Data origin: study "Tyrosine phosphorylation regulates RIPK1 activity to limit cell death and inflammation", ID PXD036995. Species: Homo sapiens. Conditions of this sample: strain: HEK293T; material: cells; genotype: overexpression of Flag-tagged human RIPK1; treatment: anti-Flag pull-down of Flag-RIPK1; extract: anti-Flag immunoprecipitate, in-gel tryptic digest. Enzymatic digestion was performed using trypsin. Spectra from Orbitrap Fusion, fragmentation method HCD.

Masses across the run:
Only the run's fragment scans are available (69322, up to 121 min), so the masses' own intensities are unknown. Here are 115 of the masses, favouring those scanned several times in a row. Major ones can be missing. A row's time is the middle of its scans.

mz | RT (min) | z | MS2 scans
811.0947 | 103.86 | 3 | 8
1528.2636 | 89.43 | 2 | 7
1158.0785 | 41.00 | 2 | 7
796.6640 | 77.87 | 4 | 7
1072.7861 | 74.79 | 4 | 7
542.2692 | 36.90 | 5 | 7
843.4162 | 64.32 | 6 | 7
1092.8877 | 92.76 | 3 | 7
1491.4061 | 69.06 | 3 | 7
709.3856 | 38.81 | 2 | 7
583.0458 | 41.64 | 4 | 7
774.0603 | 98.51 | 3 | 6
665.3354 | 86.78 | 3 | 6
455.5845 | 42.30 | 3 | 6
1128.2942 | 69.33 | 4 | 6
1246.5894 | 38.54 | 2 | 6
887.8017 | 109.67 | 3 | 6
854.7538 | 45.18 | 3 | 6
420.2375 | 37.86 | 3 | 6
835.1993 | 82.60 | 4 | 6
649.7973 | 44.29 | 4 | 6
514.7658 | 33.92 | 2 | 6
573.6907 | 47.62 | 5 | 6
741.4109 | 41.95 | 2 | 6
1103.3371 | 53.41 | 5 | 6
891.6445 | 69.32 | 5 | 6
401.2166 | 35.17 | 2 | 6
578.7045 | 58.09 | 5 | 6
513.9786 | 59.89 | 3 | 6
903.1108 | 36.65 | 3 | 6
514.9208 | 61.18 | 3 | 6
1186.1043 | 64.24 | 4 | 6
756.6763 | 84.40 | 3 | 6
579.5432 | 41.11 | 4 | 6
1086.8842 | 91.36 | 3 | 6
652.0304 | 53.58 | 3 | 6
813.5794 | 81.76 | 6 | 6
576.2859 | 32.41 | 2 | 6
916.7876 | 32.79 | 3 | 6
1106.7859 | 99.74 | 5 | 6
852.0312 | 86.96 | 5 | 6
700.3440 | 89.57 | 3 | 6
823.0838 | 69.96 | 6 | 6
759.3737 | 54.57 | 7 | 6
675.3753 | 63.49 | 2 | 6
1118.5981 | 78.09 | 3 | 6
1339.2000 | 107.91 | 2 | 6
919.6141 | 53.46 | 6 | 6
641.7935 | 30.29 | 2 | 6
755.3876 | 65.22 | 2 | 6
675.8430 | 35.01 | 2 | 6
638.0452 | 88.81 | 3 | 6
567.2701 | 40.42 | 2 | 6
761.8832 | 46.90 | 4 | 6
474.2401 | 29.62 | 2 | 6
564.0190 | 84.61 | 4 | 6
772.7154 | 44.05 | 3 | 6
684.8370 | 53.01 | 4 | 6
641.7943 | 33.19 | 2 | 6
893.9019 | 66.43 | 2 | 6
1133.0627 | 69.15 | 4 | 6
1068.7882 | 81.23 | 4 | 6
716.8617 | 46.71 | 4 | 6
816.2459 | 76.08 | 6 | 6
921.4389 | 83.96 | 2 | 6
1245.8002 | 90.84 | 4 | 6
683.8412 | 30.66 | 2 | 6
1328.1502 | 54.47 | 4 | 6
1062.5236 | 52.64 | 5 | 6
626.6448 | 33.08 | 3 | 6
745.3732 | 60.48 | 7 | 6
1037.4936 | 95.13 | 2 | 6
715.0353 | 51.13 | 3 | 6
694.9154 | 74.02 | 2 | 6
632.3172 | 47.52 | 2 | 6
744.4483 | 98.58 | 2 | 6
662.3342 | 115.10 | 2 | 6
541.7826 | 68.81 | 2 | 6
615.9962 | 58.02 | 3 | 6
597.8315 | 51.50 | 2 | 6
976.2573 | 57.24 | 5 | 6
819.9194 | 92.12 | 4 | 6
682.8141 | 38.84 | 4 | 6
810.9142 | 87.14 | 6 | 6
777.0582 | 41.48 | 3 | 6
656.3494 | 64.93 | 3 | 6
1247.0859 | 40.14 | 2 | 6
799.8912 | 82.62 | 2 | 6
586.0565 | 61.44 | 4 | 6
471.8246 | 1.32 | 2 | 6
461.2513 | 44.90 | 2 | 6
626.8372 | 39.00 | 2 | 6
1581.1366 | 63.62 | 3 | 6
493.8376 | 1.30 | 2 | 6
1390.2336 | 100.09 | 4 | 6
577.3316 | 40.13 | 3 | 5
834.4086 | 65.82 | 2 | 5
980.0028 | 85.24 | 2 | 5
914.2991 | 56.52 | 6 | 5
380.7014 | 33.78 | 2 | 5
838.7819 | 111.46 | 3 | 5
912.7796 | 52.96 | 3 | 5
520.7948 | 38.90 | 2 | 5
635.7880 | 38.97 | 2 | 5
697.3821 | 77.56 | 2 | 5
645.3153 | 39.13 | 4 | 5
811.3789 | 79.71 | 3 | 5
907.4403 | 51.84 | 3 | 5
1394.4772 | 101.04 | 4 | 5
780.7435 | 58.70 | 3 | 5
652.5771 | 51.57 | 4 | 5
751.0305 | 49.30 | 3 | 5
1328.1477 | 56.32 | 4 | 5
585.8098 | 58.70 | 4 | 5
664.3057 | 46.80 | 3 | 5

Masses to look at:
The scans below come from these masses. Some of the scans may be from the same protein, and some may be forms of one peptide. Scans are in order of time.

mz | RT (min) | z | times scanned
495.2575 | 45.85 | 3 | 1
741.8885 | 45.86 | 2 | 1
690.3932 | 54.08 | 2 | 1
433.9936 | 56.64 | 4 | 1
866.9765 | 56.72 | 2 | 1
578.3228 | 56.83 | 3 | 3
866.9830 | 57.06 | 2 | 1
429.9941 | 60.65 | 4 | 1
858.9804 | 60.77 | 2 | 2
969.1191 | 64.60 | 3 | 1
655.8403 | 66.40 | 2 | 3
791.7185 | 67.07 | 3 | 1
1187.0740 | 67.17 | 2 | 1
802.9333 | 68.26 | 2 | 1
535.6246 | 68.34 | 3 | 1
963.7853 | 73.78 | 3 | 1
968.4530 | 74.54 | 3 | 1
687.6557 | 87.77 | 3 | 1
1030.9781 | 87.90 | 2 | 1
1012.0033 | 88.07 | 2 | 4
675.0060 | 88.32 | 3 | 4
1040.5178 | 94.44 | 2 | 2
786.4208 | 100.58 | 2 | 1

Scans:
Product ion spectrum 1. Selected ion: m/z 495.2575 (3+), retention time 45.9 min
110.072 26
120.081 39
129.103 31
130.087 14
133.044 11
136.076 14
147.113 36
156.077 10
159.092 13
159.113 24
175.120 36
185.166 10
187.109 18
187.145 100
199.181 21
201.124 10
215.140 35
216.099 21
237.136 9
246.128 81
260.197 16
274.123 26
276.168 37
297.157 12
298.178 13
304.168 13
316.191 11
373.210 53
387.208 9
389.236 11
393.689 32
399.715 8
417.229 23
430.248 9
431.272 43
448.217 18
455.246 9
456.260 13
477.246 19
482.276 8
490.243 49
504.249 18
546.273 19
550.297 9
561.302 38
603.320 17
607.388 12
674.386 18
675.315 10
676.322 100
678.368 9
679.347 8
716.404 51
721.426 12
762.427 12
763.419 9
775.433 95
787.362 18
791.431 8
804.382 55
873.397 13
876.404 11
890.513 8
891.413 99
Assignments: y1 +K (147.113), y2 +L (260.197), y5 +LSF (607.388), y6 +N (721.426), b3 +RM[Oxidation]L (417.229), b4 +E (546.273), b5 +E (675.315), y1-H2O (129.103), y1-NH3 (130.087), y7-NH3 (791.431), b4-CH4SO (482.276), a3 (389.236), imm F (120.081), b5 isotope (676.322)
Candidate sequences:
#1 RM[Oxidation]LEESNLSFLK as its M+1 isotope [weak, 40%]
#2 RM[Oxidation]LEESN[Deamidated]LSFLK [very weak, 35%]
Source protein: Caspase-8 (CASP8, Q14790), if the peptide is right

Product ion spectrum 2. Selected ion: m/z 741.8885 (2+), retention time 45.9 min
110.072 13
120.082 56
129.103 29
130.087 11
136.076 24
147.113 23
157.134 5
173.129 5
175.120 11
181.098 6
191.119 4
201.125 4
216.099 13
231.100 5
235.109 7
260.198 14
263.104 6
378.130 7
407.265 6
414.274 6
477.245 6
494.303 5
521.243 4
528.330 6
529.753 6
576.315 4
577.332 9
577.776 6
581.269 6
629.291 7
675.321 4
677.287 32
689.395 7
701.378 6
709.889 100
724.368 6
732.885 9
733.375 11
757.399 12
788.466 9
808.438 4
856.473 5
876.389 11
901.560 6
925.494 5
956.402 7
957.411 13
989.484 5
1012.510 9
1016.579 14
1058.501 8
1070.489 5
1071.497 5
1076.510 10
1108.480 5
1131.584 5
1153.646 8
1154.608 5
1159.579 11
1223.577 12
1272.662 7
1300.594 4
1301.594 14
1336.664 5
Assignments: y1 +K (147.113), y2 +L (260.198), y3 +F (407.265), y4 +S (494.303), b5 (675.321), b7 +SN (876.389), b8 +L (989.484), b9 +S (1076.510), b10 +F (1223.577), b11 +L (1336.664), y1-H2O (129.103), y1-NH3 (130.087), b9-CH4SO (1012.510), b9-H2O (1058.501), b9-H2O++ (529.753), b10-CH4SO (1159.579), b11-CH4SO (1272.662), prec-CH4SO++ (709.889), prec-H2O++ (732.885), prec-NH3++ (733.375), imm F (120.082)
Candidate sequences:
#1 RM[Oxidation]LEESNLSFLK [very strong, 99%]
Source protein: Caspase-8 (CASP8, Q14790)

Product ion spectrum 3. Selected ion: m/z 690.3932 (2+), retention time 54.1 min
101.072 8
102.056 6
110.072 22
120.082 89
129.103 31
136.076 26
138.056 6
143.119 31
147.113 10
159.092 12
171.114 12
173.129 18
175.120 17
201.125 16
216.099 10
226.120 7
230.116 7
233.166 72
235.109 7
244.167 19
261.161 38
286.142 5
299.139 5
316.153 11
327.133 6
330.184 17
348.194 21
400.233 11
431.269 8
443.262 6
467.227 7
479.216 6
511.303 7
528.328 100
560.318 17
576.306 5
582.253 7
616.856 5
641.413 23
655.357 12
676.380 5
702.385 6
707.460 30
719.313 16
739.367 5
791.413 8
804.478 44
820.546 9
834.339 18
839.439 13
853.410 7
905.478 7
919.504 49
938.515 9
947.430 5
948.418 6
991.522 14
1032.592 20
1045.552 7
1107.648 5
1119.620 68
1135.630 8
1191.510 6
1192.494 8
Assignments: y1 +K (147.113), y4 +PQR (528.328), y5 +I (641.413), y6 +Y (804.478), y7 +D (919.504), y8 +L (1032.592), y9 +S (1119.620), y9++ (560.318), y10++ +L (616.856), b2 +FL (261.161), b3 +S (348.194), b5 +LD (576.306), b6 +Y (739.367), y1-H2O (129.103), y4-NH3 (511.303), b3-H2O (330.184), b4-H2O (443.262), a2 (233.166), int(LS-CO) (173.129), int(LS) (201.125), int(PQ) (226.120), int(SLD) (316.153), int(SLDY) (479.216), imm Q (101.072), imm F (120.082), imm Y (136.076)
Candidate sequences:
#1 FLSLDYIPQRK [very strong, 99%]
Source protein: Caspase-8 (CASP8, Q14790)
Probable co-eluting peptide: LGFTQSQIDEIDHDYER, charge 3, m/z 689.32; its peaks: b2 (171.114), y1 (175.120), y3 (467.227), y4 (582.253), y5 (719.313), y6 (834.339), y7 (947.430)

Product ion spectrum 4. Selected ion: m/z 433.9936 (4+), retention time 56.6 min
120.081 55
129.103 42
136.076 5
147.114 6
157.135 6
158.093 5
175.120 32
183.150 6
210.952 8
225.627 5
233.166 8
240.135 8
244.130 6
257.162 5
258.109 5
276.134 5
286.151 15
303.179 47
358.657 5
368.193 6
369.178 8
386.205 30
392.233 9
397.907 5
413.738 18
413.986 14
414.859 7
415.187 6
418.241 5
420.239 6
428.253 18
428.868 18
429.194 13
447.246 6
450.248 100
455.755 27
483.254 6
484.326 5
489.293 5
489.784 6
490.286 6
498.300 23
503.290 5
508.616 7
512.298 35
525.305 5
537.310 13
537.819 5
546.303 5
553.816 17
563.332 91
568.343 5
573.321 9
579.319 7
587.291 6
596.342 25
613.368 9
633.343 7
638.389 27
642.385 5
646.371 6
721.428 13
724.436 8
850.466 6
Assignments: y1 +R (175.120), y2 +Q (303.179), y3 +F (450.248), y3++ (225.627), y4 +L (563.332), b2 +KQ (257.162), b3 +E (386.205), b4 +P (483.254), b5 +I (596.342), b6 +K (724.436), b7++ +D (420.239), b8++ +A (455.755), b9++ +L (512.298), y1-NH3 (158.093), y2-NH3 (286.151), y4-NH3 (546.303), y5-CH4SO (646.371), b2-NH3 (240.135), b3-H2O (368.193), b3-NH3 (369.178), b5-NH3 (579.319), b8-NH3++ (447.246), b9-H2O++ (503.290), a5 (568.343), int(KD) (244.130), int(QE) (258.109), int(FQ) (276.134), int(IKDA) (428.253), int(PIKDA) (525.305), int(PIKDAL) (638.389), imm F (120.081)
Candidate sequences:
#1 KQEPIKDALM[Oxidation]LFQR [very strong, 99%]
Source protein: Caspase-8 (CASP8, Q14790)

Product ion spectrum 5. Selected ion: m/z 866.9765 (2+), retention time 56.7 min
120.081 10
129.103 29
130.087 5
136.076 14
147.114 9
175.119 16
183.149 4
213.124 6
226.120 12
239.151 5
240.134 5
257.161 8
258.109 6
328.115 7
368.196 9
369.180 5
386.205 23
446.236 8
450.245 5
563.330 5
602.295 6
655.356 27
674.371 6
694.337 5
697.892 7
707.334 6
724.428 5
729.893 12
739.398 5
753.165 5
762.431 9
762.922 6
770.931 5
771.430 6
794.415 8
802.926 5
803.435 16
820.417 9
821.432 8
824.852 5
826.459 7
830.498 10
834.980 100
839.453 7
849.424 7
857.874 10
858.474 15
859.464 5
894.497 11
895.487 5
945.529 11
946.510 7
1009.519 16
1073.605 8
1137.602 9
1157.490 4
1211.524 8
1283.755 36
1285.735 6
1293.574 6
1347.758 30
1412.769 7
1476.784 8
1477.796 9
Same neutral mass as scan 4, in a different charge state and at about the same time. Shared peaks include that scan's b2, b3, b6, y1, y3 and y4.
Assignments: y1 +R (175.119), y3 +FQ (450.245), y4 +L (563.330), y7 +ALM[Oxidation] (894.497), y8 +D (1009.519), y9 +K (1137.602), y11 +PI (1347.758), y11++ (674.371), y12 +E (1476.784), y13++ +Q (802.926), b2 +KQ (257.161), b3 +E (386.205), b6 +PIK (724.428), b7 +D (839.453), y9-CH4SO (1073.605), y12-H2O++ (729.893), y13-CH4SO++ (770.931), y13-NH3++ (794.415), b2-H2O (239.151), b2-NH3 (240.134), b3-H2O (368.196), b3-NH3 (369.180), b12-H2O (1412.769), prec-CH4SO++ (834.980), prec-NH3++ (858.474), imm F (120.081), y13-CH4SO++ isotope (771.430), y12 isotope (1477.796)
Candidate sequences:
#1 KQEPIKDALM[Oxidation]LFQR [very strong, 99%]
Source protein: Caspase-8 (CASP8, Q14790)

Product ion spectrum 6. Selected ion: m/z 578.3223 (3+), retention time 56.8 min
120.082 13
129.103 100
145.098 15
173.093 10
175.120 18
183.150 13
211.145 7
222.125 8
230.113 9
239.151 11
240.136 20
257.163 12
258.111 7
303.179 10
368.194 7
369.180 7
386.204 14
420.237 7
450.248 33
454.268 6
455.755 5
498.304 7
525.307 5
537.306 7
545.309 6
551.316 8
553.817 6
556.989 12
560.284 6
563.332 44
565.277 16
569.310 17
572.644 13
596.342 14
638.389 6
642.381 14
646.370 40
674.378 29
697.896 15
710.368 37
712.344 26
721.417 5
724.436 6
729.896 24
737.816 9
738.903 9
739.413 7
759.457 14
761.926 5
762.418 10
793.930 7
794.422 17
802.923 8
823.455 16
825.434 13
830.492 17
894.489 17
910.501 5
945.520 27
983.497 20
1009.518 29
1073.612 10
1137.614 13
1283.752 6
The same neutral mass as scan 4, in a different charge state and at about the same time. The peaks in common include scan 4's b5, b6, b7++, b8++, y1, y2, y3 and y4.
Assignments: y1 +R (175.120), y2 +Q (303.179), y3 +F (450.248), y4 +L (563.332), y5 +M[Oxidation] (710.368), y6 +L (823.455), y7 +A (894.489), y8 +D (1009.518), y9 +K (1137.614), y9++ (569.310), y11++ +PI (674.378), y12++ +E (738.903), y13++ +Q (802.923), b2 +KQ (257.163), b3 +E (386.204), b5 +PI (596.342), b6 +K (724.436), b7++ +D (420.237), b8 +A (910.501), b8++ (455.755), y5-CH4SO (646.370), y6-CH4SO (759.457), y7-CH4SO (830.492), y8-CH4SO (945.520), y9-CH4SO (1073.612), y11-CH4SO (1283.752), y11-CH4SO++ (642.381), y12-H2O++ (729.896), y13-H2O++ (793.930), y13-NH3++ (794.422), b2-H2O (239.151), b2-NH3 (240.136), b3-H2O (368.194), b3-NH3 (369.180), prec-CH4SO+++ (556.989), prec-NH3+++ (572.644), int(PI-CO) (183.150), int(PI) (211.145), int(QE) (258.111), int(PIKD) (454.268), int(PIKDA) (525.307), int(PIKDAL) (638.389), imm F (120.082)
Candidate sequences:
#1 KQEPIKDALM[Oxidation]LFQR [very strong, 99%]
Source protein: Caspase-8 (CASP8, Q14790)
Probable co-eluting peptide: TAGTLFGEGFR, charge 2, m/z 578.30; its peaks: b2 (173.093), b3 (230.113), y5 (565.277), y6 (712.344), y7 (825.434), y9 (983.497)

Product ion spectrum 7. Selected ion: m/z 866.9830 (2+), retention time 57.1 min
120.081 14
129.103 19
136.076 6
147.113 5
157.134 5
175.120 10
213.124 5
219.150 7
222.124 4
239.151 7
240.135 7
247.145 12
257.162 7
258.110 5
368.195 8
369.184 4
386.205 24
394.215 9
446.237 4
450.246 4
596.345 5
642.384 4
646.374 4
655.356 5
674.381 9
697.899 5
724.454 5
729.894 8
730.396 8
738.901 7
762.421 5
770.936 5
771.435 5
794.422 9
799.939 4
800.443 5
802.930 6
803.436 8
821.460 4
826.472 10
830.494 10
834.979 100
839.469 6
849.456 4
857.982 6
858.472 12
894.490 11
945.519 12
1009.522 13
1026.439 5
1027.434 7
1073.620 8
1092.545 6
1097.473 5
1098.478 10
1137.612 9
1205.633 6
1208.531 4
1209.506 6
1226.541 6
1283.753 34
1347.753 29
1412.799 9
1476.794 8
Same neutral mass as scan 4, in a different charge state and at about the same time. Recurring here: scan 4's b2, b3, b5, y1 and y3.
Assignments: y1 +R (175.120), y3 +FQ (450.246), y7 (894.490), y8 +D (1009.522), y9 +K (1137.612), y11 +PI (1347.753), y11++ (674.381), y12 +E (1476.794), y12++ (738.901), y13++ +Q (802.930), b2 +KQ (257.162), b3 +E (386.205), b5 +PI (596.345), b7 +KD (839.469), y5-CH4SO (646.374), y7-CH4SO (830.494), y8-CH4SO (945.519), y9-CH4SO (1073.620), y11-CH4SO (1283.753), y11-CH4SO++ (642.384), y12-CH4SO (1412.799), y12-H2O++ (729.894), y13-CH4SO++ (770.936), y13-NH3++ (794.422), b2-H2O (239.151), b2-NH3 (240.135), b3-H2O (368.195), b7-H2O (821.460), prec-CH4SO++ (834.979), prec-NH3++ (858.472), imm F (120.081), y12-H2O++ isotope (730.396), y13-CH4SO++ isotope (771.435), y13++ isotope (803.436)
Candidate sequences:
#1 KQEPIKDALM[Oxidation]LFQR [very strong, 99%]
Source protein: Caspase-8 (CASP8, Q14790)

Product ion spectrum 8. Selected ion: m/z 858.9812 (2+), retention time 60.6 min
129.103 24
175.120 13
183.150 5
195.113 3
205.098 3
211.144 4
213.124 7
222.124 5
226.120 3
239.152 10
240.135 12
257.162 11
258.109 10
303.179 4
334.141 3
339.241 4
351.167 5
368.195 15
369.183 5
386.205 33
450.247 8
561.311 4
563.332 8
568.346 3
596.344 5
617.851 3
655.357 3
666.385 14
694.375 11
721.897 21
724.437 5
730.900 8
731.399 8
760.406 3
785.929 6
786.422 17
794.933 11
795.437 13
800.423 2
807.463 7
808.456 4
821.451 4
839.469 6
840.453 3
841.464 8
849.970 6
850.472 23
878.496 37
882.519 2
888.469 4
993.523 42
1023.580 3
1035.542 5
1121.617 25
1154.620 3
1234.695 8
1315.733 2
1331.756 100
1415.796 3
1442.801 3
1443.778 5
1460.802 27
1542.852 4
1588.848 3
Relative to scan 5, the neutral mass is about 15.99 Da lighter. Recurring here: scan 5's b2, b3, b6, b7, y1, y3 and y4. Moved by the same mass, divided by the ion's charge: scan 5's y7 to 878.496, y8 to 993.523, y9 to 1121.617, y11 to 1331.756, y11++ to 666.385.
Assignments: y1 +R (175.120), y2 +Q (303.179), y3 +F (450.247), y4 +L (563.332), y5 +M (694.375), y6 +L (807.463), y7 +A (878.496), y8 +D (993.523), y9 +K (1121.617), y9++ (561.311), y10 +I (1234.695), y10++ (617.851), y11 +P (1331.756), y11++ (666.385), y12 +E (1460.802), y12++ (730.900), y13 +Q (1588.848), y13++ (794.933), b2 +KQ (257.162), b3 +E (386.205), b5 +PI (596.344), b6 +K (724.437), b7 +D (839.469), b9 +AL (1023.580), b10 +M (1154.620), b13 +LFQ (1542.852), y12-H2O (1442.801), y12-NH3 (1443.778), y12-H2O++ (721.897), y13-H2O++ (785.929), y13-NH3++ (786.422), b2-H2O (239.152), b2-NH3 (240.135), b3-H2O (368.195), b3-NH3 (369.183), b7-H2O (821.451), a5 (568.346), prec-H2O++ (849.970), prec-NH3++ (850.472), int(PI-CO) (183.150), int(PI) (211.144), int(QE) (258.109), int(PIK) (339.241), y12++ isotope (731.399), y13++ isotope (795.437)
Candidate sequences:
#1 KQEPIKDALMLFQR [very strong, 99%]
Source protein: Caspase-8 (CASP8, Q14790)

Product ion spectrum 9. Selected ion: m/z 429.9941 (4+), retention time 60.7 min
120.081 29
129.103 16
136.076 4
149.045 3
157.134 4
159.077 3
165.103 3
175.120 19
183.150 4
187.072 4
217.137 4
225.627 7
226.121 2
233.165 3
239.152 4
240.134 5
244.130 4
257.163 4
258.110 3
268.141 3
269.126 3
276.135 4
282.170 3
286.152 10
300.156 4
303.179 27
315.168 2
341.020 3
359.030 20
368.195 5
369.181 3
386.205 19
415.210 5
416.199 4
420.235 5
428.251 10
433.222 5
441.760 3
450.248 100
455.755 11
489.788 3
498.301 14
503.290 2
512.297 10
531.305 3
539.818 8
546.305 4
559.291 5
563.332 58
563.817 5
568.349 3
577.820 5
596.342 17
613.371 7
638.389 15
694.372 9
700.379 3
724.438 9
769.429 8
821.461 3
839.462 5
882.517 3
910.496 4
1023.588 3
The same neutral mass as scan 8, at another charge and at about the same time. Recurring here: scan 8's b6, b7, b9, y1, y2, y3, y4 and y5.
Assignments: y1 +R (175.120), y2 +Q (303.179), y3 +F (450.248), y3++ (225.627), y4 +L (563.332), y4++ (282.170), y5 +M (694.372), b2 +KQ (257.163), b3 +E (386.205), b5 +PI (596.342), b6 +K (724.438), b7 +D (839.462), b7++ (420.235), b8 +A (910.496), b8++ (455.755), b9 +L (1023.588), b9++ (512.297), b10++ +M (577.820), y2-NH3 (286.152), y3-NH3 (433.222), y4-NH3 (546.305), b2-H2O (239.152), b2-NH3 (240.134), b3-H2O (368.195), b3-NH3 (369.181), b7-H2O (821.461), b9-H2O++ (503.290), a5 (568.349), int(DA-CO) (159.077), int(DA) (187.072), int(KD) (244.130), int(QE) (258.110), int(FQ) (276.135), int(DAL) (300.156), int(KDA) (315.168), int(IKDA) (428.251), int(PIKDAL) (638.389), imm F (120.081)
Candidate sequences:
#1 KQEPIKDALMLFQR [very strong, 99%]
Source protein: Caspase-8 (CASP8, Q14790)

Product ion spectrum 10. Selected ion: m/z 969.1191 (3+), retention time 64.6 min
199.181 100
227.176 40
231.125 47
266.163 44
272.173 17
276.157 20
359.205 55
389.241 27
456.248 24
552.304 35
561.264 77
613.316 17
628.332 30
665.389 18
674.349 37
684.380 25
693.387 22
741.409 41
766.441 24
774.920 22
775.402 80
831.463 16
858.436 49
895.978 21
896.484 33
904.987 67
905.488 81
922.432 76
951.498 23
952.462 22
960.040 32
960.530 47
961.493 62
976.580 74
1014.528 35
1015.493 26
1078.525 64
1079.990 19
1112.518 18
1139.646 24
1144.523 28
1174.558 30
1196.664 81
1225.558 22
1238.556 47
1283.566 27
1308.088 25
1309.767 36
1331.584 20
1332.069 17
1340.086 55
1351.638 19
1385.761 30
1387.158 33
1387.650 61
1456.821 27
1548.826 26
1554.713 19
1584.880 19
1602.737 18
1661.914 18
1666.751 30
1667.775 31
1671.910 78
Assignments: y2 +PR (272.173), y3 +S (359.205), y5 +SD (561.264), y6 +I (674.349), y7 +T (775.402), y8 +M[Oxidation] (922.432), y10 +GV (1078.525), y11 +C[Carbamidomethyl] (1238.556), y12 +L (1351.638), y15 +GEE (1666.751), y21++ (1225.558), y23++ +ND (1340.086), b2 +II (227.176), b4 +ND (456.248), b13 (1554.713), b14 +L (1667.775), y8-CH4SO (858.436), y10-CH4SO (1014.528), y11-CH4SO (1174.558), y23-CH4SO++ (1308.088), y23-NH3++ (1331.584), a2 (199.181)
Candidate sequences:
#1 IINDYEEFSKGEELC[Carbamidomethyl]GVM[Oxidation]TISDSPR [very strong, 99%]
Source protein: a variant or close relative of Caspase-8 (CASP8, Q14790)
Probable co-eluting peptide: KHSQFIGYPITLYLEK, charge 2, m/z 969.04; its peaks: b2 (266.163), y2 (276.157), y3 (389.241), y4 (552.304), y5 (665.389), b6 (741.409), y6 (766.441), b8 (961.493), y8 (976.580), y9 (1139.646), y10 (1196.664), b12 (1385.761), y12 (1456.821), b13 (1548.826), y13 (1584.880), b14 (1661.914), y14 (1671.910)

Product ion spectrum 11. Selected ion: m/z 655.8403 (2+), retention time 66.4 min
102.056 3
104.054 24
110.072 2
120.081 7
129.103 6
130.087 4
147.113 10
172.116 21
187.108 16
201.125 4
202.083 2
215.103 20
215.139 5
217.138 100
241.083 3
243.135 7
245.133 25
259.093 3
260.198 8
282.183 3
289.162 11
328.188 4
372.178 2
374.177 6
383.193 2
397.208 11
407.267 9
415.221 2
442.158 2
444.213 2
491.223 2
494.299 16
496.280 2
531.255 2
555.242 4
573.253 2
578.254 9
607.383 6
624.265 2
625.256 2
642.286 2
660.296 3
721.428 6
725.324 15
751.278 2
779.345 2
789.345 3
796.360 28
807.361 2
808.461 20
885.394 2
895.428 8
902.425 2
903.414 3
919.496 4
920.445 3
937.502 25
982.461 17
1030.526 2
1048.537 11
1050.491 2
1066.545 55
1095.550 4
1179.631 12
Compared with scan 2, the neutral mass is about 172.10 Da lighter. The peaks in common include scan 2's y1, y2, y3 and y4.
Assignments: y1 +K (147.113), y2 +L (260.198), y3 +F (407.267), y4 +S (494.299), y5 +L (607.383), y6 +N (721.428), y7 +S (808.461), y8 +E (937.502), y9 +E (1066.545), y10 +L (1179.631), b2 +ML (245.133), b3 +E (374.177), y1-H2O (129.103), y1-NH3 (130.087), y8-H2O (919.496), y9-H2O (1048.537), a2 (217.138), int(LS) (201.125), int(SN) (202.083), int(LE-CO) (215.139), int(EE-H2O) (241.083), int(LE) (243.135), int(EE) (259.093), int(LEE) (372.178), int(ESNL) (444.213), imm E (102.056), imm M (104.054), imm F (120.081)
Candidate sequences:
#1 MLEESNLSFLK [very strong, 99%]
Source protein: Caspase-8 (CASP8, Q14790)

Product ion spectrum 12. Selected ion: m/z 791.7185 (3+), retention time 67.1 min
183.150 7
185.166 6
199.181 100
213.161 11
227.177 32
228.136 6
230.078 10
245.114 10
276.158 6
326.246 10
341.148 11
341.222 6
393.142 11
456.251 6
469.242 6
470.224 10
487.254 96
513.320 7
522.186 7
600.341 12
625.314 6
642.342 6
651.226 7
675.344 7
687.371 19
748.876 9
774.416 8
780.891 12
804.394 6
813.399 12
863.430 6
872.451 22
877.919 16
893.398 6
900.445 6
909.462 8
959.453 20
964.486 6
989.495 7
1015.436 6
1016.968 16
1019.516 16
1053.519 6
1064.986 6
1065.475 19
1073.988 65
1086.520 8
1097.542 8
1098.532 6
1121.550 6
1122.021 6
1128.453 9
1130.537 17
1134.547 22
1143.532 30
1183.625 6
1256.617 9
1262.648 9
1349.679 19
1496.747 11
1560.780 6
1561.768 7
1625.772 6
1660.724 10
Assignments: y2 +EK (276.158), y4 +PN (487.254), y5 +L (600.341), y6 +S (687.371), y8 +GQ (872.451), y9 +F (1019.516), y10 +D (1134.547), y11 +K (1262.648), y12 +S (1349.679), y12++ (675.344), y13 +F (1496.747), y13++ (748.876), y14++ +E (813.399), y15++ +E (877.919), y16++ +Y (959.453), y17++ +D (1016.968), y18++ +N (1073.988), y19++ +I (1130.537), b2 +II (227.177), b3 +N (341.222), b4 +D (456.251), y4-H2O (469.242), y4-NH3 (470.224), y14-H2O++ (804.394), y18-H2O++ (1064.986), y18-NH3++ (1065.475), y19-NH3++ (1122.021), a2 (199.181), int(IN) (228.136), int(ND) (230.078), int(PNE) (341.148), int(NDY) (393.142), int(NDYE) (522.186)
Candidate sequences:
#1 IINDYEEFSKDFGQSLPNEK [very strong, 99%]
Source protein: a variant or close relative of Caspase-8 (CASP8, Q14790)

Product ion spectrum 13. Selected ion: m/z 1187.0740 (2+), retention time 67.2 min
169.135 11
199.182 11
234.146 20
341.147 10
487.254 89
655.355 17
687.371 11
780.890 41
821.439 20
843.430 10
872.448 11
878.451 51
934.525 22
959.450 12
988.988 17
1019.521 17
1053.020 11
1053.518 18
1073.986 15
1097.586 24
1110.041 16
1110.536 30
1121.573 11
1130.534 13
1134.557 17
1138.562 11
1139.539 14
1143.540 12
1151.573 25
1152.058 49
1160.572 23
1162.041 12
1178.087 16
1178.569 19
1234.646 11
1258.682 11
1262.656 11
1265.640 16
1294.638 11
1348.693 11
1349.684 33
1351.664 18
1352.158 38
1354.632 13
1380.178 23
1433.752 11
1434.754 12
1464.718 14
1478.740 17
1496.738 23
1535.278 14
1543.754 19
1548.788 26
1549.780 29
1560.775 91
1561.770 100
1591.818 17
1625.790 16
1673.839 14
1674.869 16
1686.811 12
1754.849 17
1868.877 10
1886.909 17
The same neutral mass as scan 12, in a different charge state and at about the same time. Recurring here: that scan's y9, y10, y11, y12, y13, y16++, y18++ and y19++.
Assignments: y4 (487.254), y6 +SL (687.371), y8 +GQ (872.448), y9 +F (1019.521), y10 +D (1134.557), y11 +K (1262.656), y12 +S (1349.684), y13 +F (1496.738), y14 +E (1625.790), y15 +E (1754.849), y16++ +Y (959.450), y18++ +ND (1073.986), y19++ +I (1130.534), b11 (1354.632), b16 (1886.909), y13-H2O (1478.740), b16-H2O (1868.877), a2 (199.182), prec-H2O++ (1178.087), prec-NH3++ (1178.569), int(PNE) (341.147)
Candidate sequences:
#1 IINDYEEFSKDFGQSLPNEK [very strong, 99%]
Source protein: a variant or close relative of Caspase-8 (CASP8, Q14790)

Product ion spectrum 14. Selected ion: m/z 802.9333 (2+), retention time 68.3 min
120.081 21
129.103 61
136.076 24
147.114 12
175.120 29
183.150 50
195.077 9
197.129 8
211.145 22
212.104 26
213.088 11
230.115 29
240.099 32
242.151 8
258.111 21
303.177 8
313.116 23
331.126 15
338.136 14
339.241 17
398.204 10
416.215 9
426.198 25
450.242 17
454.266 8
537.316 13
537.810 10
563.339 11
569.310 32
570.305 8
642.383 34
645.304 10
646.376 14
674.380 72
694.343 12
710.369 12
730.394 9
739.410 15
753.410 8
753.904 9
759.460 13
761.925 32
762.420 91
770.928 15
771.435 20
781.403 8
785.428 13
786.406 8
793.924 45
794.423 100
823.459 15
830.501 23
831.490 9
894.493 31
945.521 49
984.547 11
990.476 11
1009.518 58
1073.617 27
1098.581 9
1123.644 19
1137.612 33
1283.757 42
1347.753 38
Against scan 5, this peptide measures about 128.09 Da lighter. The peaks in common include that scan's y1, y3, y4, y7, y8, y9, y11 and y11++. Moved by the same mass: scan 5's b3 to 258.111 (b2 here).
Assignments: y1 +R (175.120), y2 +Q (303.177), y3 +F (450.242), y4 +L (563.339), y5 +M[Oxidation] (710.369), y6 +L (823.459), y7 +A (894.493), y8 +D (1009.518), y9 +K (1137.612), y9++ (569.310), y11 +PI (1347.753), y11++ (674.380), b2 +QE (258.111), y6-CH4SO (759.460), y8-CH4SO (945.521), y9-CH4SO (1073.617), y11-CH4SO (1283.757), y11-CH4SO++ (642.383), y12-NH3++ (730.394), b2-H2O (240.099), b3-NH3 (338.136), b6-NH3 (694.343), a2 (230.115), prec-CH4SO++ (770.928), prec-H2O++ (793.924), prec-NH3++ (794.423), int(PI-CO) (183.150), int(PI) (211.145), int(PIK) (339.241), int(PIKD) (454.266), imm F (120.081), prec-CH4SO++ isotope (771.435)
Candidate sequences:
#1 QEPIKDALM[Oxidation]LFQR [very strong, 99%]
Source protein: Caspase-8 (CASP8, Q14790)

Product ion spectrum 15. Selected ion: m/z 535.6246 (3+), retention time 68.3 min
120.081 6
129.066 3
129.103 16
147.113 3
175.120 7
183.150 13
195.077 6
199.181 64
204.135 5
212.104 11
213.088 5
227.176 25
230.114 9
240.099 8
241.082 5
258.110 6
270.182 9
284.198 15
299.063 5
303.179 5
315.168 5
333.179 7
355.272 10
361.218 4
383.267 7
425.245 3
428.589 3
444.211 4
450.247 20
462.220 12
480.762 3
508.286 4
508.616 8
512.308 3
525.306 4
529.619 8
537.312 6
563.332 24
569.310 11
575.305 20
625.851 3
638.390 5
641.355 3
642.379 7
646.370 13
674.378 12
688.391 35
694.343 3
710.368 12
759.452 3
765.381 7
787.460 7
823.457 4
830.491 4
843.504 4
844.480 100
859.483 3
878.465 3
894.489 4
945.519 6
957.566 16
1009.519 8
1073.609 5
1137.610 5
The same neutral mass as scan 14, at another charge and at about the same time. The peaks in common include that scan's y4, y5, y6, y7, y8, y9, y9++ and y11++.
Assignments: y1 +R (175.120), y2 +Q (303.179), y3 +F (450.247), y4 +L (563.332), y5 +M[Oxidation] (710.368), y6 +L (823.457), y7 +A (894.489), y8 +D (1009.519), y9 +K (1137.610), y9++ (569.310), y10++ +I (625.851), y11++ +P (674.378), b2 +QE (258.110), y5-CH4SO (646.370), y6-CH4SO (759.452), y7-CH4SO (830.491), y8-CH4SO (945.519), y9-CH4SO (1073.609), y9-CH4SO++ (537.312), y11-CH4SO++ (642.379), b2-H2O (240.099), b2-NH3 (241.082), b6-NH3 (694.343), b7-NH3 (765.381), b8-NH3 (878.465), a2 (230.114), prec-H2O+++ (529.619), int(KDA) (315.168), int(PIKDA) (525.306), int(PIKDAL) (638.390), imm F (120.081)
Candidate sequences:
#1 QEPIKDALM[Oxidation]LFQR [very strong, 99%]
Source protein: Caspase-8 (CASP8, Q14790)
Probable co-eluting peptide: LLGVIIEEGK, charge 2, m/z 535.83; its peaks: y1 (147.113), y2 (204.135), b2 (227.176), b3 (284.198), y3 (333.179), b4 (383.267), y4 (462.220), y5 (575.305), y6 (688.391), y7 (787.460), y8 (844.480), y9 (957.566)

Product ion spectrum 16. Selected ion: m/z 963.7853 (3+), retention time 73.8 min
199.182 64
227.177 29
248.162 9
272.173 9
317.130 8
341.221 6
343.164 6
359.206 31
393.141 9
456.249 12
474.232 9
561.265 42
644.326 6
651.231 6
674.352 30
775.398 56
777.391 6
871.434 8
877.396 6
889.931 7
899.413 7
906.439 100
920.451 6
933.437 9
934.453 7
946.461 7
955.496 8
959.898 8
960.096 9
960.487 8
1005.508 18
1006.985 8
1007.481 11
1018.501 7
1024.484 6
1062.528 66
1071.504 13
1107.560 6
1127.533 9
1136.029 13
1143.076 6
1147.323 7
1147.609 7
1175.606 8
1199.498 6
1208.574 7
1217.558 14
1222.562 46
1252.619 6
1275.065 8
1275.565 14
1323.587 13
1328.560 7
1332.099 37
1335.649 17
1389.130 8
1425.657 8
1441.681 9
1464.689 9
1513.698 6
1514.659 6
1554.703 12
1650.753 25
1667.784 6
Compared with scan 10, the neutral mass is about 16.00 Da lighter. The peaks in common include scan 10's b4, b13, b14, y2, y3, y5, y6 and y7. Shifted by that mass: that scan's y8 to 906.439, y10 to 1062.528, y11 to 1222.562, y12 to 1335.649, y15 to 1650.753.
Assignments: y2 +PR (272.173), y3 +S (359.206), y4 +D (474.232), y5 +S (561.265), y6 +I (674.352), y7 +T (775.398), y8 +M (906.439), y9 +V (1005.508), y10 +G (1062.528), y11 +C[Carbamidomethyl] (1222.562), y12 +L (1335.649), y13 +E (1464.689), y15 +GE (1650.753), y16++ +K (889.931), y17++ +S (933.437), y18++ +F (1006.985), y19++ +E (1071.504), y20++ +E (1136.029), y21++ +Y (1217.558), y22++ +D (1275.065), y23++ +N (1332.099), b2 +II (227.177), b3 +N (341.221), b4 +D (456.249), b7 +YEE (877.396), b12 (1425.657), b13 +E (1554.703), b14 +L (1667.784), b21++ (1208.574), y23-NH3++ (1323.587), a2 (199.182), int(C[Carbamidomethyl]GV) (317.130), int(IND) (343.164), int(NDY) (393.141), y18++ isotope (1007.481), y22++ isotope (1275.565)
Candidate sequences:
#1 IINDYEEFSKGEELC[Carbamidomethyl]GVMTISDSPR [very strong, 99%]
Source protein: a variant or close relative of Caspase-8 (CASP8, Q14790)

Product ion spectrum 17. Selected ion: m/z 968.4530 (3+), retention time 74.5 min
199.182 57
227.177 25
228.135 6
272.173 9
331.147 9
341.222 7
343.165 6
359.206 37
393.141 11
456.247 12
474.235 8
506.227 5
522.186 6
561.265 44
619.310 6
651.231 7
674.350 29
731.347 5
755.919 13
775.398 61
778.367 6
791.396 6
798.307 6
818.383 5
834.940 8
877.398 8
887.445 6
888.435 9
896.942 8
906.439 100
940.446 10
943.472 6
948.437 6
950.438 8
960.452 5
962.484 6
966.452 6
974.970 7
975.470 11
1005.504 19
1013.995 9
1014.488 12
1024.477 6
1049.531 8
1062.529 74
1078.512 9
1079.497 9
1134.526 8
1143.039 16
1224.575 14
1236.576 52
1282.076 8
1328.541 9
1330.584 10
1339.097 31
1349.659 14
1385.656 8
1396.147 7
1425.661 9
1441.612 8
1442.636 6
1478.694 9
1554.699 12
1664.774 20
Compared with scan 16, the neutral mass is about 14.00 Da heavier. Shared peaks include that scan's y3, y4, y5, y6, y7, y8, y9 and y10. Moved by the same mass, divided by the ion's charge: that scan's y11 to 1236.576, y12 to 1349.659, y13 to 1478.694, y15 to 1664.774, y16++ to 896.942.
Assignments: y2 +PR (272.173), y3 +S (359.206), y4 +D (474.235), y5 +S (561.265), y6 +I (674.350), y7 +T (775.398), y8 +M (906.439), y9 +V (1005.504), y10 +G (1062.529), y11 +C[Propionamide] (1236.576), y12 +L (1349.659), y13 +E (1478.694), y15 +GE (1664.774), y16++ +K (896.942), y17++ +S (940.446), y18++ +F (1013.995), y19++ +E (1078.512), y20++ +E (1143.039), y21++ +Y (1224.575), y22++ +D (1282.076), y23++ +N (1339.097), b2 +II (227.177), b3 +N (341.222), b4 +D (456.247), b5 +Y (619.310), b7 +EE (877.398), b8 +F (1024.477), b12 (1425.661), b13 +E (1554.699), y8-H2O (888.435), y13-NH3++ (731.347), y20-NH3++ (1134.526), y23-NH3++ (1330.584), a2 (199.182), int(IN) (228.135), int(C[Propionamide]GV) (331.147), int(IND) (343.165), int(NDY) (393.141), int(INDY) (506.227), int(NDYE) (522.186), y18++ isotope (1014.488)
Candidate sequences:
#1 IINDYEEFSKGEELC[Propionamide]GVMTISDSPR [strong, 90%]
Source protein: a variant or close relative of Caspase-8 (CASP8, Q14790)

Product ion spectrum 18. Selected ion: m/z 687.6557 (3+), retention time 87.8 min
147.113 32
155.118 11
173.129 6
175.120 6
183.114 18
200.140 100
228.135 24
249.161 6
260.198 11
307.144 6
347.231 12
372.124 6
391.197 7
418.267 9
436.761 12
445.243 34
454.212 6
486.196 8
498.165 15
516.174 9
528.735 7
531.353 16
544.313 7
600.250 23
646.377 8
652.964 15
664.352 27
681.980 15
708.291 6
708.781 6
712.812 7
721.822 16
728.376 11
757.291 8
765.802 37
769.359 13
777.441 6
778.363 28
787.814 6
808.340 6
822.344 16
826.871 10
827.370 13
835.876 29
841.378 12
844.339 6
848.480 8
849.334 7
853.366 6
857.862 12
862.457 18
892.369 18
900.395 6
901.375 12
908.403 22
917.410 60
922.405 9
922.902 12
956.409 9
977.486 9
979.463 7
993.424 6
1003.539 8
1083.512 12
Assignments: y1 +K (147.113), y2 +L (260.198), y3 +S (347.231), y4 +A (418.267), y5 +L (531.353), y6 +D (646.377), y8 +SE (862.457), y9 +D (977.486), y13++ (721.822), y14++ +I (778.363), y15++ +D (835.876), y16++ +Y (917.410), b2 +NL (228.135), b3 +Y (391.197), y13-H2O++ (712.812), y14-H2O++ (769.359), y15-H2O++ (826.871), y15-NH3++ (827.370), y16-H2O++ (908.403), a2 (200.140), prec-NH3+++ (681.980)
Candidate sequences:
#1 NLYDIGEQLDSEDLASLK, carrying a potassium ion in place of a proton (+37.956 Da) at an undetermined site [strong, 90%]
Source protein: Caspase-8 (CASP8, Q14790)

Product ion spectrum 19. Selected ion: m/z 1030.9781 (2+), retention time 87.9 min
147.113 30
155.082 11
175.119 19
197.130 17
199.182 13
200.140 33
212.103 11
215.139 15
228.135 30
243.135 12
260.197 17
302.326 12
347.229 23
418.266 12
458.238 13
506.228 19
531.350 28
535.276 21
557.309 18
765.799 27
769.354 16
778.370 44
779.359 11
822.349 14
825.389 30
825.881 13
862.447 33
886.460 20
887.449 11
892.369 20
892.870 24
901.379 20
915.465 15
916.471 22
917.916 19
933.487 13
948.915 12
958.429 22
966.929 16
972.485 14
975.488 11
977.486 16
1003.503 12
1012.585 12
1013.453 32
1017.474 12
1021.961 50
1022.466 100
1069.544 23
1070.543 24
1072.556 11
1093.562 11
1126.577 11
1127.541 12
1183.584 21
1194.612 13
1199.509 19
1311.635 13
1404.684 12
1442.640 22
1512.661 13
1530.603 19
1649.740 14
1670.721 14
The same neutral mass as scan 18, at another charge and at about the same time. A modification may sit on another residue here, which would move the fragments between the two sites. Recurring here: scan 18's y1, y2, y3, y4, y5, y8, y9 and y14++.
Assignments: y1 +K (147.113), y2 +L (260.197), y3 +S (347.229), y4 +A (418.266), y5 +L (531.350), y8 +SED (862.447), y9 +D (977.486), y13 (1442.640), y14++ +I (778.370), y15 +D (1670.721), b2 +NL (228.135), b4 +YD (506.228), b10 (1199.509), b13 +SED (1530.603), y10-H2O (1072.556), y14-H2O++ (769.354), a2 (200.140), prec-H2O++ (1021.961), prec-NH3++ (1022.466)
Candidate sequences:
#1 NLYDIGEQLDSEDLASLK + a calcium ion in place of two protons (+37.947 Da) (site open) [strong, 90%]
Source protein: Caspase-8 (CASP8, Q14790)

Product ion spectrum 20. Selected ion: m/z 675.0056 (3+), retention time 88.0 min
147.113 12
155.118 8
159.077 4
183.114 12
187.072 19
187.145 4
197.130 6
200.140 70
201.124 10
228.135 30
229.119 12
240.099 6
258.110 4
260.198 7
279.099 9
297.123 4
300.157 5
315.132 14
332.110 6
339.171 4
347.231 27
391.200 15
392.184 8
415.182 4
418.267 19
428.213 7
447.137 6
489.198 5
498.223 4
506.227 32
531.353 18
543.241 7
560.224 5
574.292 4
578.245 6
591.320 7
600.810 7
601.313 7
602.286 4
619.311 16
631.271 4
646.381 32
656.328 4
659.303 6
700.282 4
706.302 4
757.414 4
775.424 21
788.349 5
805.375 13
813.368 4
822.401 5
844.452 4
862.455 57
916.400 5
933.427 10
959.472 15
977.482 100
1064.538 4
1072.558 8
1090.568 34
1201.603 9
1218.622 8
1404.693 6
Relative to scan 19, the neutral mass is about 37.95 Da lighter. The peaks in common include that scan's b4, y1, y2, y3, y4, y5, y8 and y9. Moved by the same mass: scan 19's y13 to 1404.693.
Assignments: y1 +K (147.113), y2 +L (260.198), y3 +S (347.231), y4 +A (418.267), y5 +L (531.353), y6 +D (646.381), y7 +E (775.424), y8 +S (862.455), y9 +D (977.482), y10 +L (1090.568), y11 +Q (1218.622), y13 +GE (1404.693), b2 +NL (228.135), b3 +Y (391.200), b4 +D (506.227), b5 +I (619.311), b7 +GE (805.375), b8 +Q (933.427), y4-NH3++ (201.124), y7-H2O (757.414), y8-H2O (844.452), y9-H2O (959.472), y10-H2O (1072.558), y11-NH3 (1201.603), y11-H2O++ (600.810), b4-NH3 (489.198), b5-NH3 (602.286), b6-NH3 (659.303), b7-NH3 (788.349), a2 (200.140), a5 (591.320), int(AS) (159.077), int(GE) (187.072), int(DI) (229.119), int(EQ-H2O) (240.099), int(EQ) (258.110), int(YD) (279.099), int(GEQ-H2O) (297.123), int(IGE) (300.157), int(GEQ) (315.132), int(DSE) (332.110), int(LYD) (392.184), int(DIGE) (415.182), int(IGEQ) (428.213), int(DSED) (447.137), y11-H2O++ isotope (601.313)
Candidate sequences:
#1 NLYDIGEQLDSEDLASLK [very strong, 99%]
Source protein: Caspase-8 (CASP8, Q14790)

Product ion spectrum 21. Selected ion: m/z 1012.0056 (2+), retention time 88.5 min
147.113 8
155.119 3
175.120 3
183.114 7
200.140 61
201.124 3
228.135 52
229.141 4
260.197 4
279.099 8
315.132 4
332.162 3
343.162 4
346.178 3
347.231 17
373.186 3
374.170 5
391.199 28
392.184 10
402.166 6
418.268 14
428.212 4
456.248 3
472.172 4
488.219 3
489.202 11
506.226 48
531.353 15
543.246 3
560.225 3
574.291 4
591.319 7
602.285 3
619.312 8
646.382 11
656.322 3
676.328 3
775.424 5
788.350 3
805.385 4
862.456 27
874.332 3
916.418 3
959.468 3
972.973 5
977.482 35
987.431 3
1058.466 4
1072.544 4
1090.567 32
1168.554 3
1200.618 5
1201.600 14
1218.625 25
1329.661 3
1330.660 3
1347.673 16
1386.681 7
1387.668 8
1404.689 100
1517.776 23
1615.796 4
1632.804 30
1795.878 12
The same neutral mass as scan 20, in a different charge state. Recurring here: scan 20's y5, y6, y7, y8, y9, y10, y11 and y13.
Assignments: y1 +K (147.113), y2 +L (260.197), y3 +S (347.231), y4 +A (418.268), y5 +L (531.353), y6 +D (646.382), y7 +E (775.424), y8 +S (862.456), y9 +D (977.482), y10 +L (1090.567), y11 +Q (1218.625), y12 +E (1347.673), y13 +G (1404.689), y14 +I (1517.776), y15 +D (1632.804), y16 +Y (1795.878), b2 +NL (228.135), b3 +Y (391.199), b4 +D (506.226), b5 +I (619.312), b6 +G (676.328), y9-H2O (959.468), y11-H2O (1200.618), y11-NH3 (1201.600), y12-H2O (1329.661), y13-H2O (1386.681), y13-NH3 (1387.668), b3-H2O (373.186), b3-NH3 (374.170), b4-H2O (488.219), b4-NH3 (489.202), b5-NH3 (602.285), b7-NH3 (788.350), a2 (200.140), a5 (591.319), int(SL-H2O) (183.114), int(SL) (201.124), int(YD) (279.099), int(GEQ) (315.132), int(LYD) (392.184), y12-H2O isotope (1330.660)
Candidate sequences:
#1 NLYDIGEQLDSEDLASLK [very strong, 99%]
Source protein: Caspase-8 (CASP8, Q14790)

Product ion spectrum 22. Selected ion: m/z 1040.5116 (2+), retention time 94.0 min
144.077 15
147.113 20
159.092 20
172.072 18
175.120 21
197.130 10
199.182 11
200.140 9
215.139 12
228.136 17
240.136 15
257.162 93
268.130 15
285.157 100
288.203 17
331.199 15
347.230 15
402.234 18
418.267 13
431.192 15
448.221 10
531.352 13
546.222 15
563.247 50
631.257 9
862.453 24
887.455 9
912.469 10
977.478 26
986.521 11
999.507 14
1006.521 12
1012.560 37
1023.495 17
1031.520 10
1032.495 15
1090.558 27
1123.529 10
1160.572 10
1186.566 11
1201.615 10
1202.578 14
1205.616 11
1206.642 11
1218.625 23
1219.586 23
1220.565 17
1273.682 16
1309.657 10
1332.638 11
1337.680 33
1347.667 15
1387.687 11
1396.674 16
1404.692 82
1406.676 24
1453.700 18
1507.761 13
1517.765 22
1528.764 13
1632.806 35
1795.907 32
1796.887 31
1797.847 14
Compared with scan 21, the neutral mass is about 57.01 Da heavier. Recurring here: scan 21's y8, y9, y10, y11, y12, y13, y14 and y15. Shifted by that mass: that scan's b3 to 448.221, b4 to 563.247.
Assignments: y1 +K (147.113), y3 +SL (347.230), y4 +A (418.267), y5 +L (531.352), y8 +SED (862.453), y9 +D (977.478), y10 +L (1090.558), y11 +Q (1218.625), y12 +E (1347.667), y13 +G (1404.692), y14 +I (1517.765), y15 +D (1632.806), b1 +[Carbamidomethyl]-N (172.072), b2 +L (285.157), b3 +Y (448.221), b4 +D (563.247), b2-NH3 (268.130), b3-NH3 (431.192), b4-NH3 (546.222), a1 (144.077), a2 (257.162)
Candidate sequences:
#1 [Carbamidomethyl]-NLYDIGEQLDSEDLASLK [moderate, 65%]
Source protein: Caspase-8 (CASP8, Q14790), if the peptide is right

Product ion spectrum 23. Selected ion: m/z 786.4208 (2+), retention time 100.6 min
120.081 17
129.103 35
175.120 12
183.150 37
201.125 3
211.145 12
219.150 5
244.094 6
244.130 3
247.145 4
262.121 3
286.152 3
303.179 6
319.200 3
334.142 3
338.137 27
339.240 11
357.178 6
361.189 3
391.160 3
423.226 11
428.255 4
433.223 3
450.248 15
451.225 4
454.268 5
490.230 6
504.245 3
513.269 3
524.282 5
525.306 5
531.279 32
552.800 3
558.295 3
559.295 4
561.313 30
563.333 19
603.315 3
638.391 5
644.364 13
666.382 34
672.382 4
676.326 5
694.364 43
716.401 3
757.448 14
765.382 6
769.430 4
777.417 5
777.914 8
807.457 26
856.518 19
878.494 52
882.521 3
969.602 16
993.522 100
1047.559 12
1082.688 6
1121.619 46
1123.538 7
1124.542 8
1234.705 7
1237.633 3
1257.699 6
Against scan 15, this peptide measures about 33.02 Da lighter. The peaks in common include that scan's y1, y2, y3 and y4.
Assignments: y1 +R (175.120), y2 +Q (303.179), y3 +F (450.248), y4 +L (563.333), y6 +LM (807.457), y7 +A (878.494), y8 +D (993.522), y9 +K (1121.619), y9++ (561.313), y10 +I (1234.705), y11++ +P (666.382), b3 +[Gln->pyro-Glu]-QEP (338.137), b4 +I (451.225), b7 +KDA (765.382), y2-NH3 (286.152), y3-NH3 (433.223), b10-H2O++ (552.800), a4 (423.226), prec-H2O++ (777.417), prec-NH3++ (777.914), int(PI-CO) (183.150), int(PI) (211.145), int(KD) (244.130), int(PIK) (339.240), int(IKDA) (428.255), int(PIKD) (454.268), int(PIKDA) (525.306), int(PIKDAL) (638.391), imm F (120.081)
Candidate sequences:
#1 [Gln->pyro-Glu]-QEPIKDALMLFQR [very strong, 99%]
Source protein: Caspase-8 (CASP8, Q14790)
Probable co-eluting peptide: VFNELLVLLPDTAK, charge 2, m/z 786.46; its peaks: b2 (247.145), y3 (319.200), b3 (361.189), b4 (490.230), y5 (531.279), b5 (603.315), y6 (644.364), b6 (716.401), y7 (757.448), y8 (856.518), y9 (969.602), y10 (1082.688)

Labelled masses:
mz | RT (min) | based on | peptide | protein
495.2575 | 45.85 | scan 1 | RM[Oxidation]LEESNLSFLK as its M+1 isotope (only a guess) | CASP8, if the peptide is right
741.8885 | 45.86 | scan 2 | RM[Oxidation]LEESNLSFLK | CASP8
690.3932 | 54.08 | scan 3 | FLSLDYIPQRK | CASP8
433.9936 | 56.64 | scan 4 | KQEPIKDALM[Oxidation]LFQR | CASP8
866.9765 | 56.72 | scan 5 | KQEPIKDALM[Oxidation]LFQR | CASP8
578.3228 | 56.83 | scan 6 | KQEPIKDALM[Oxidation]LFQR | CASP8
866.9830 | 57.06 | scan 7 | KQEPIKDALM[Oxidation]LFQR | CASP8
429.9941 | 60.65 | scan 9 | KQEPIKDALMLFQR | CASP8
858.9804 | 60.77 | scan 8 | KQEPIKDALMLFQR | CASP8
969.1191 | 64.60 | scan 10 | IINDYEEFSKGEELC[Carbamidomethyl]GVM[Oxidation]TISDSPR | a variant or close relative of CASP8
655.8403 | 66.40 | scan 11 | MLEESNLSFLK | CASP8
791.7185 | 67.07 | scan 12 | IINDYEEFSKDFGQSLPNEK | a variant or close relative of CASP8
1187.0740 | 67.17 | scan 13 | IINDYEEFSKDFGQSLPNEK | a variant or close relative of CASP8
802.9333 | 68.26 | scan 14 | QEPIKDALM[Oxidation]LFQR | CASP8
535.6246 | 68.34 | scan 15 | QEPIKDALM[Oxidation]LFQR | CASP8
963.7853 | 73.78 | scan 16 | IINDYEEFSKGEELC[Carbamidomethyl]GVMTISDSPR | a variant or close relative of CASP8
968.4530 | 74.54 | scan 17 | IINDYEEFSKGEELC[Propionamide]GVMTISDSPR | a variant or close relative of CASP8
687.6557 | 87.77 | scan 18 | NLYDIGEQLDSEDLASLK with a potassium ion in place of a proton (+37.956 Da) (unlocalised) | CASP8
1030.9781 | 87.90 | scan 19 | NLYDIGEQLDSEDLASLK, carrying a calcium ion in place of two protons (+37.947 Da) at an undetermined site | CASP8
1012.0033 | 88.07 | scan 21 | NLYDIGEQLDSEDLASLK | CASP8
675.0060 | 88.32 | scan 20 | NLYDIGEQLDSEDLASLK | CASP8
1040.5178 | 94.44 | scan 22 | [Carbamidomethyl]-NLYDIGEQLDSEDLASLK (uncertain) | CASP8, if the peptide is right
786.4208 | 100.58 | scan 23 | [Gln->pyro-Glu]-QEPIKDALMLFQR | CASP8

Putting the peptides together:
- Scans 2, 3, 4, 5, 6, 7, 8, 9, 10, 11, 12, 13, 14, 15, 16, 17, 18, 19, 20, 21 and 23: 8 peptides of Caspase-8 (CASP8, Q14790) or of its close relatives. Scans 1 and 22 may belong here too.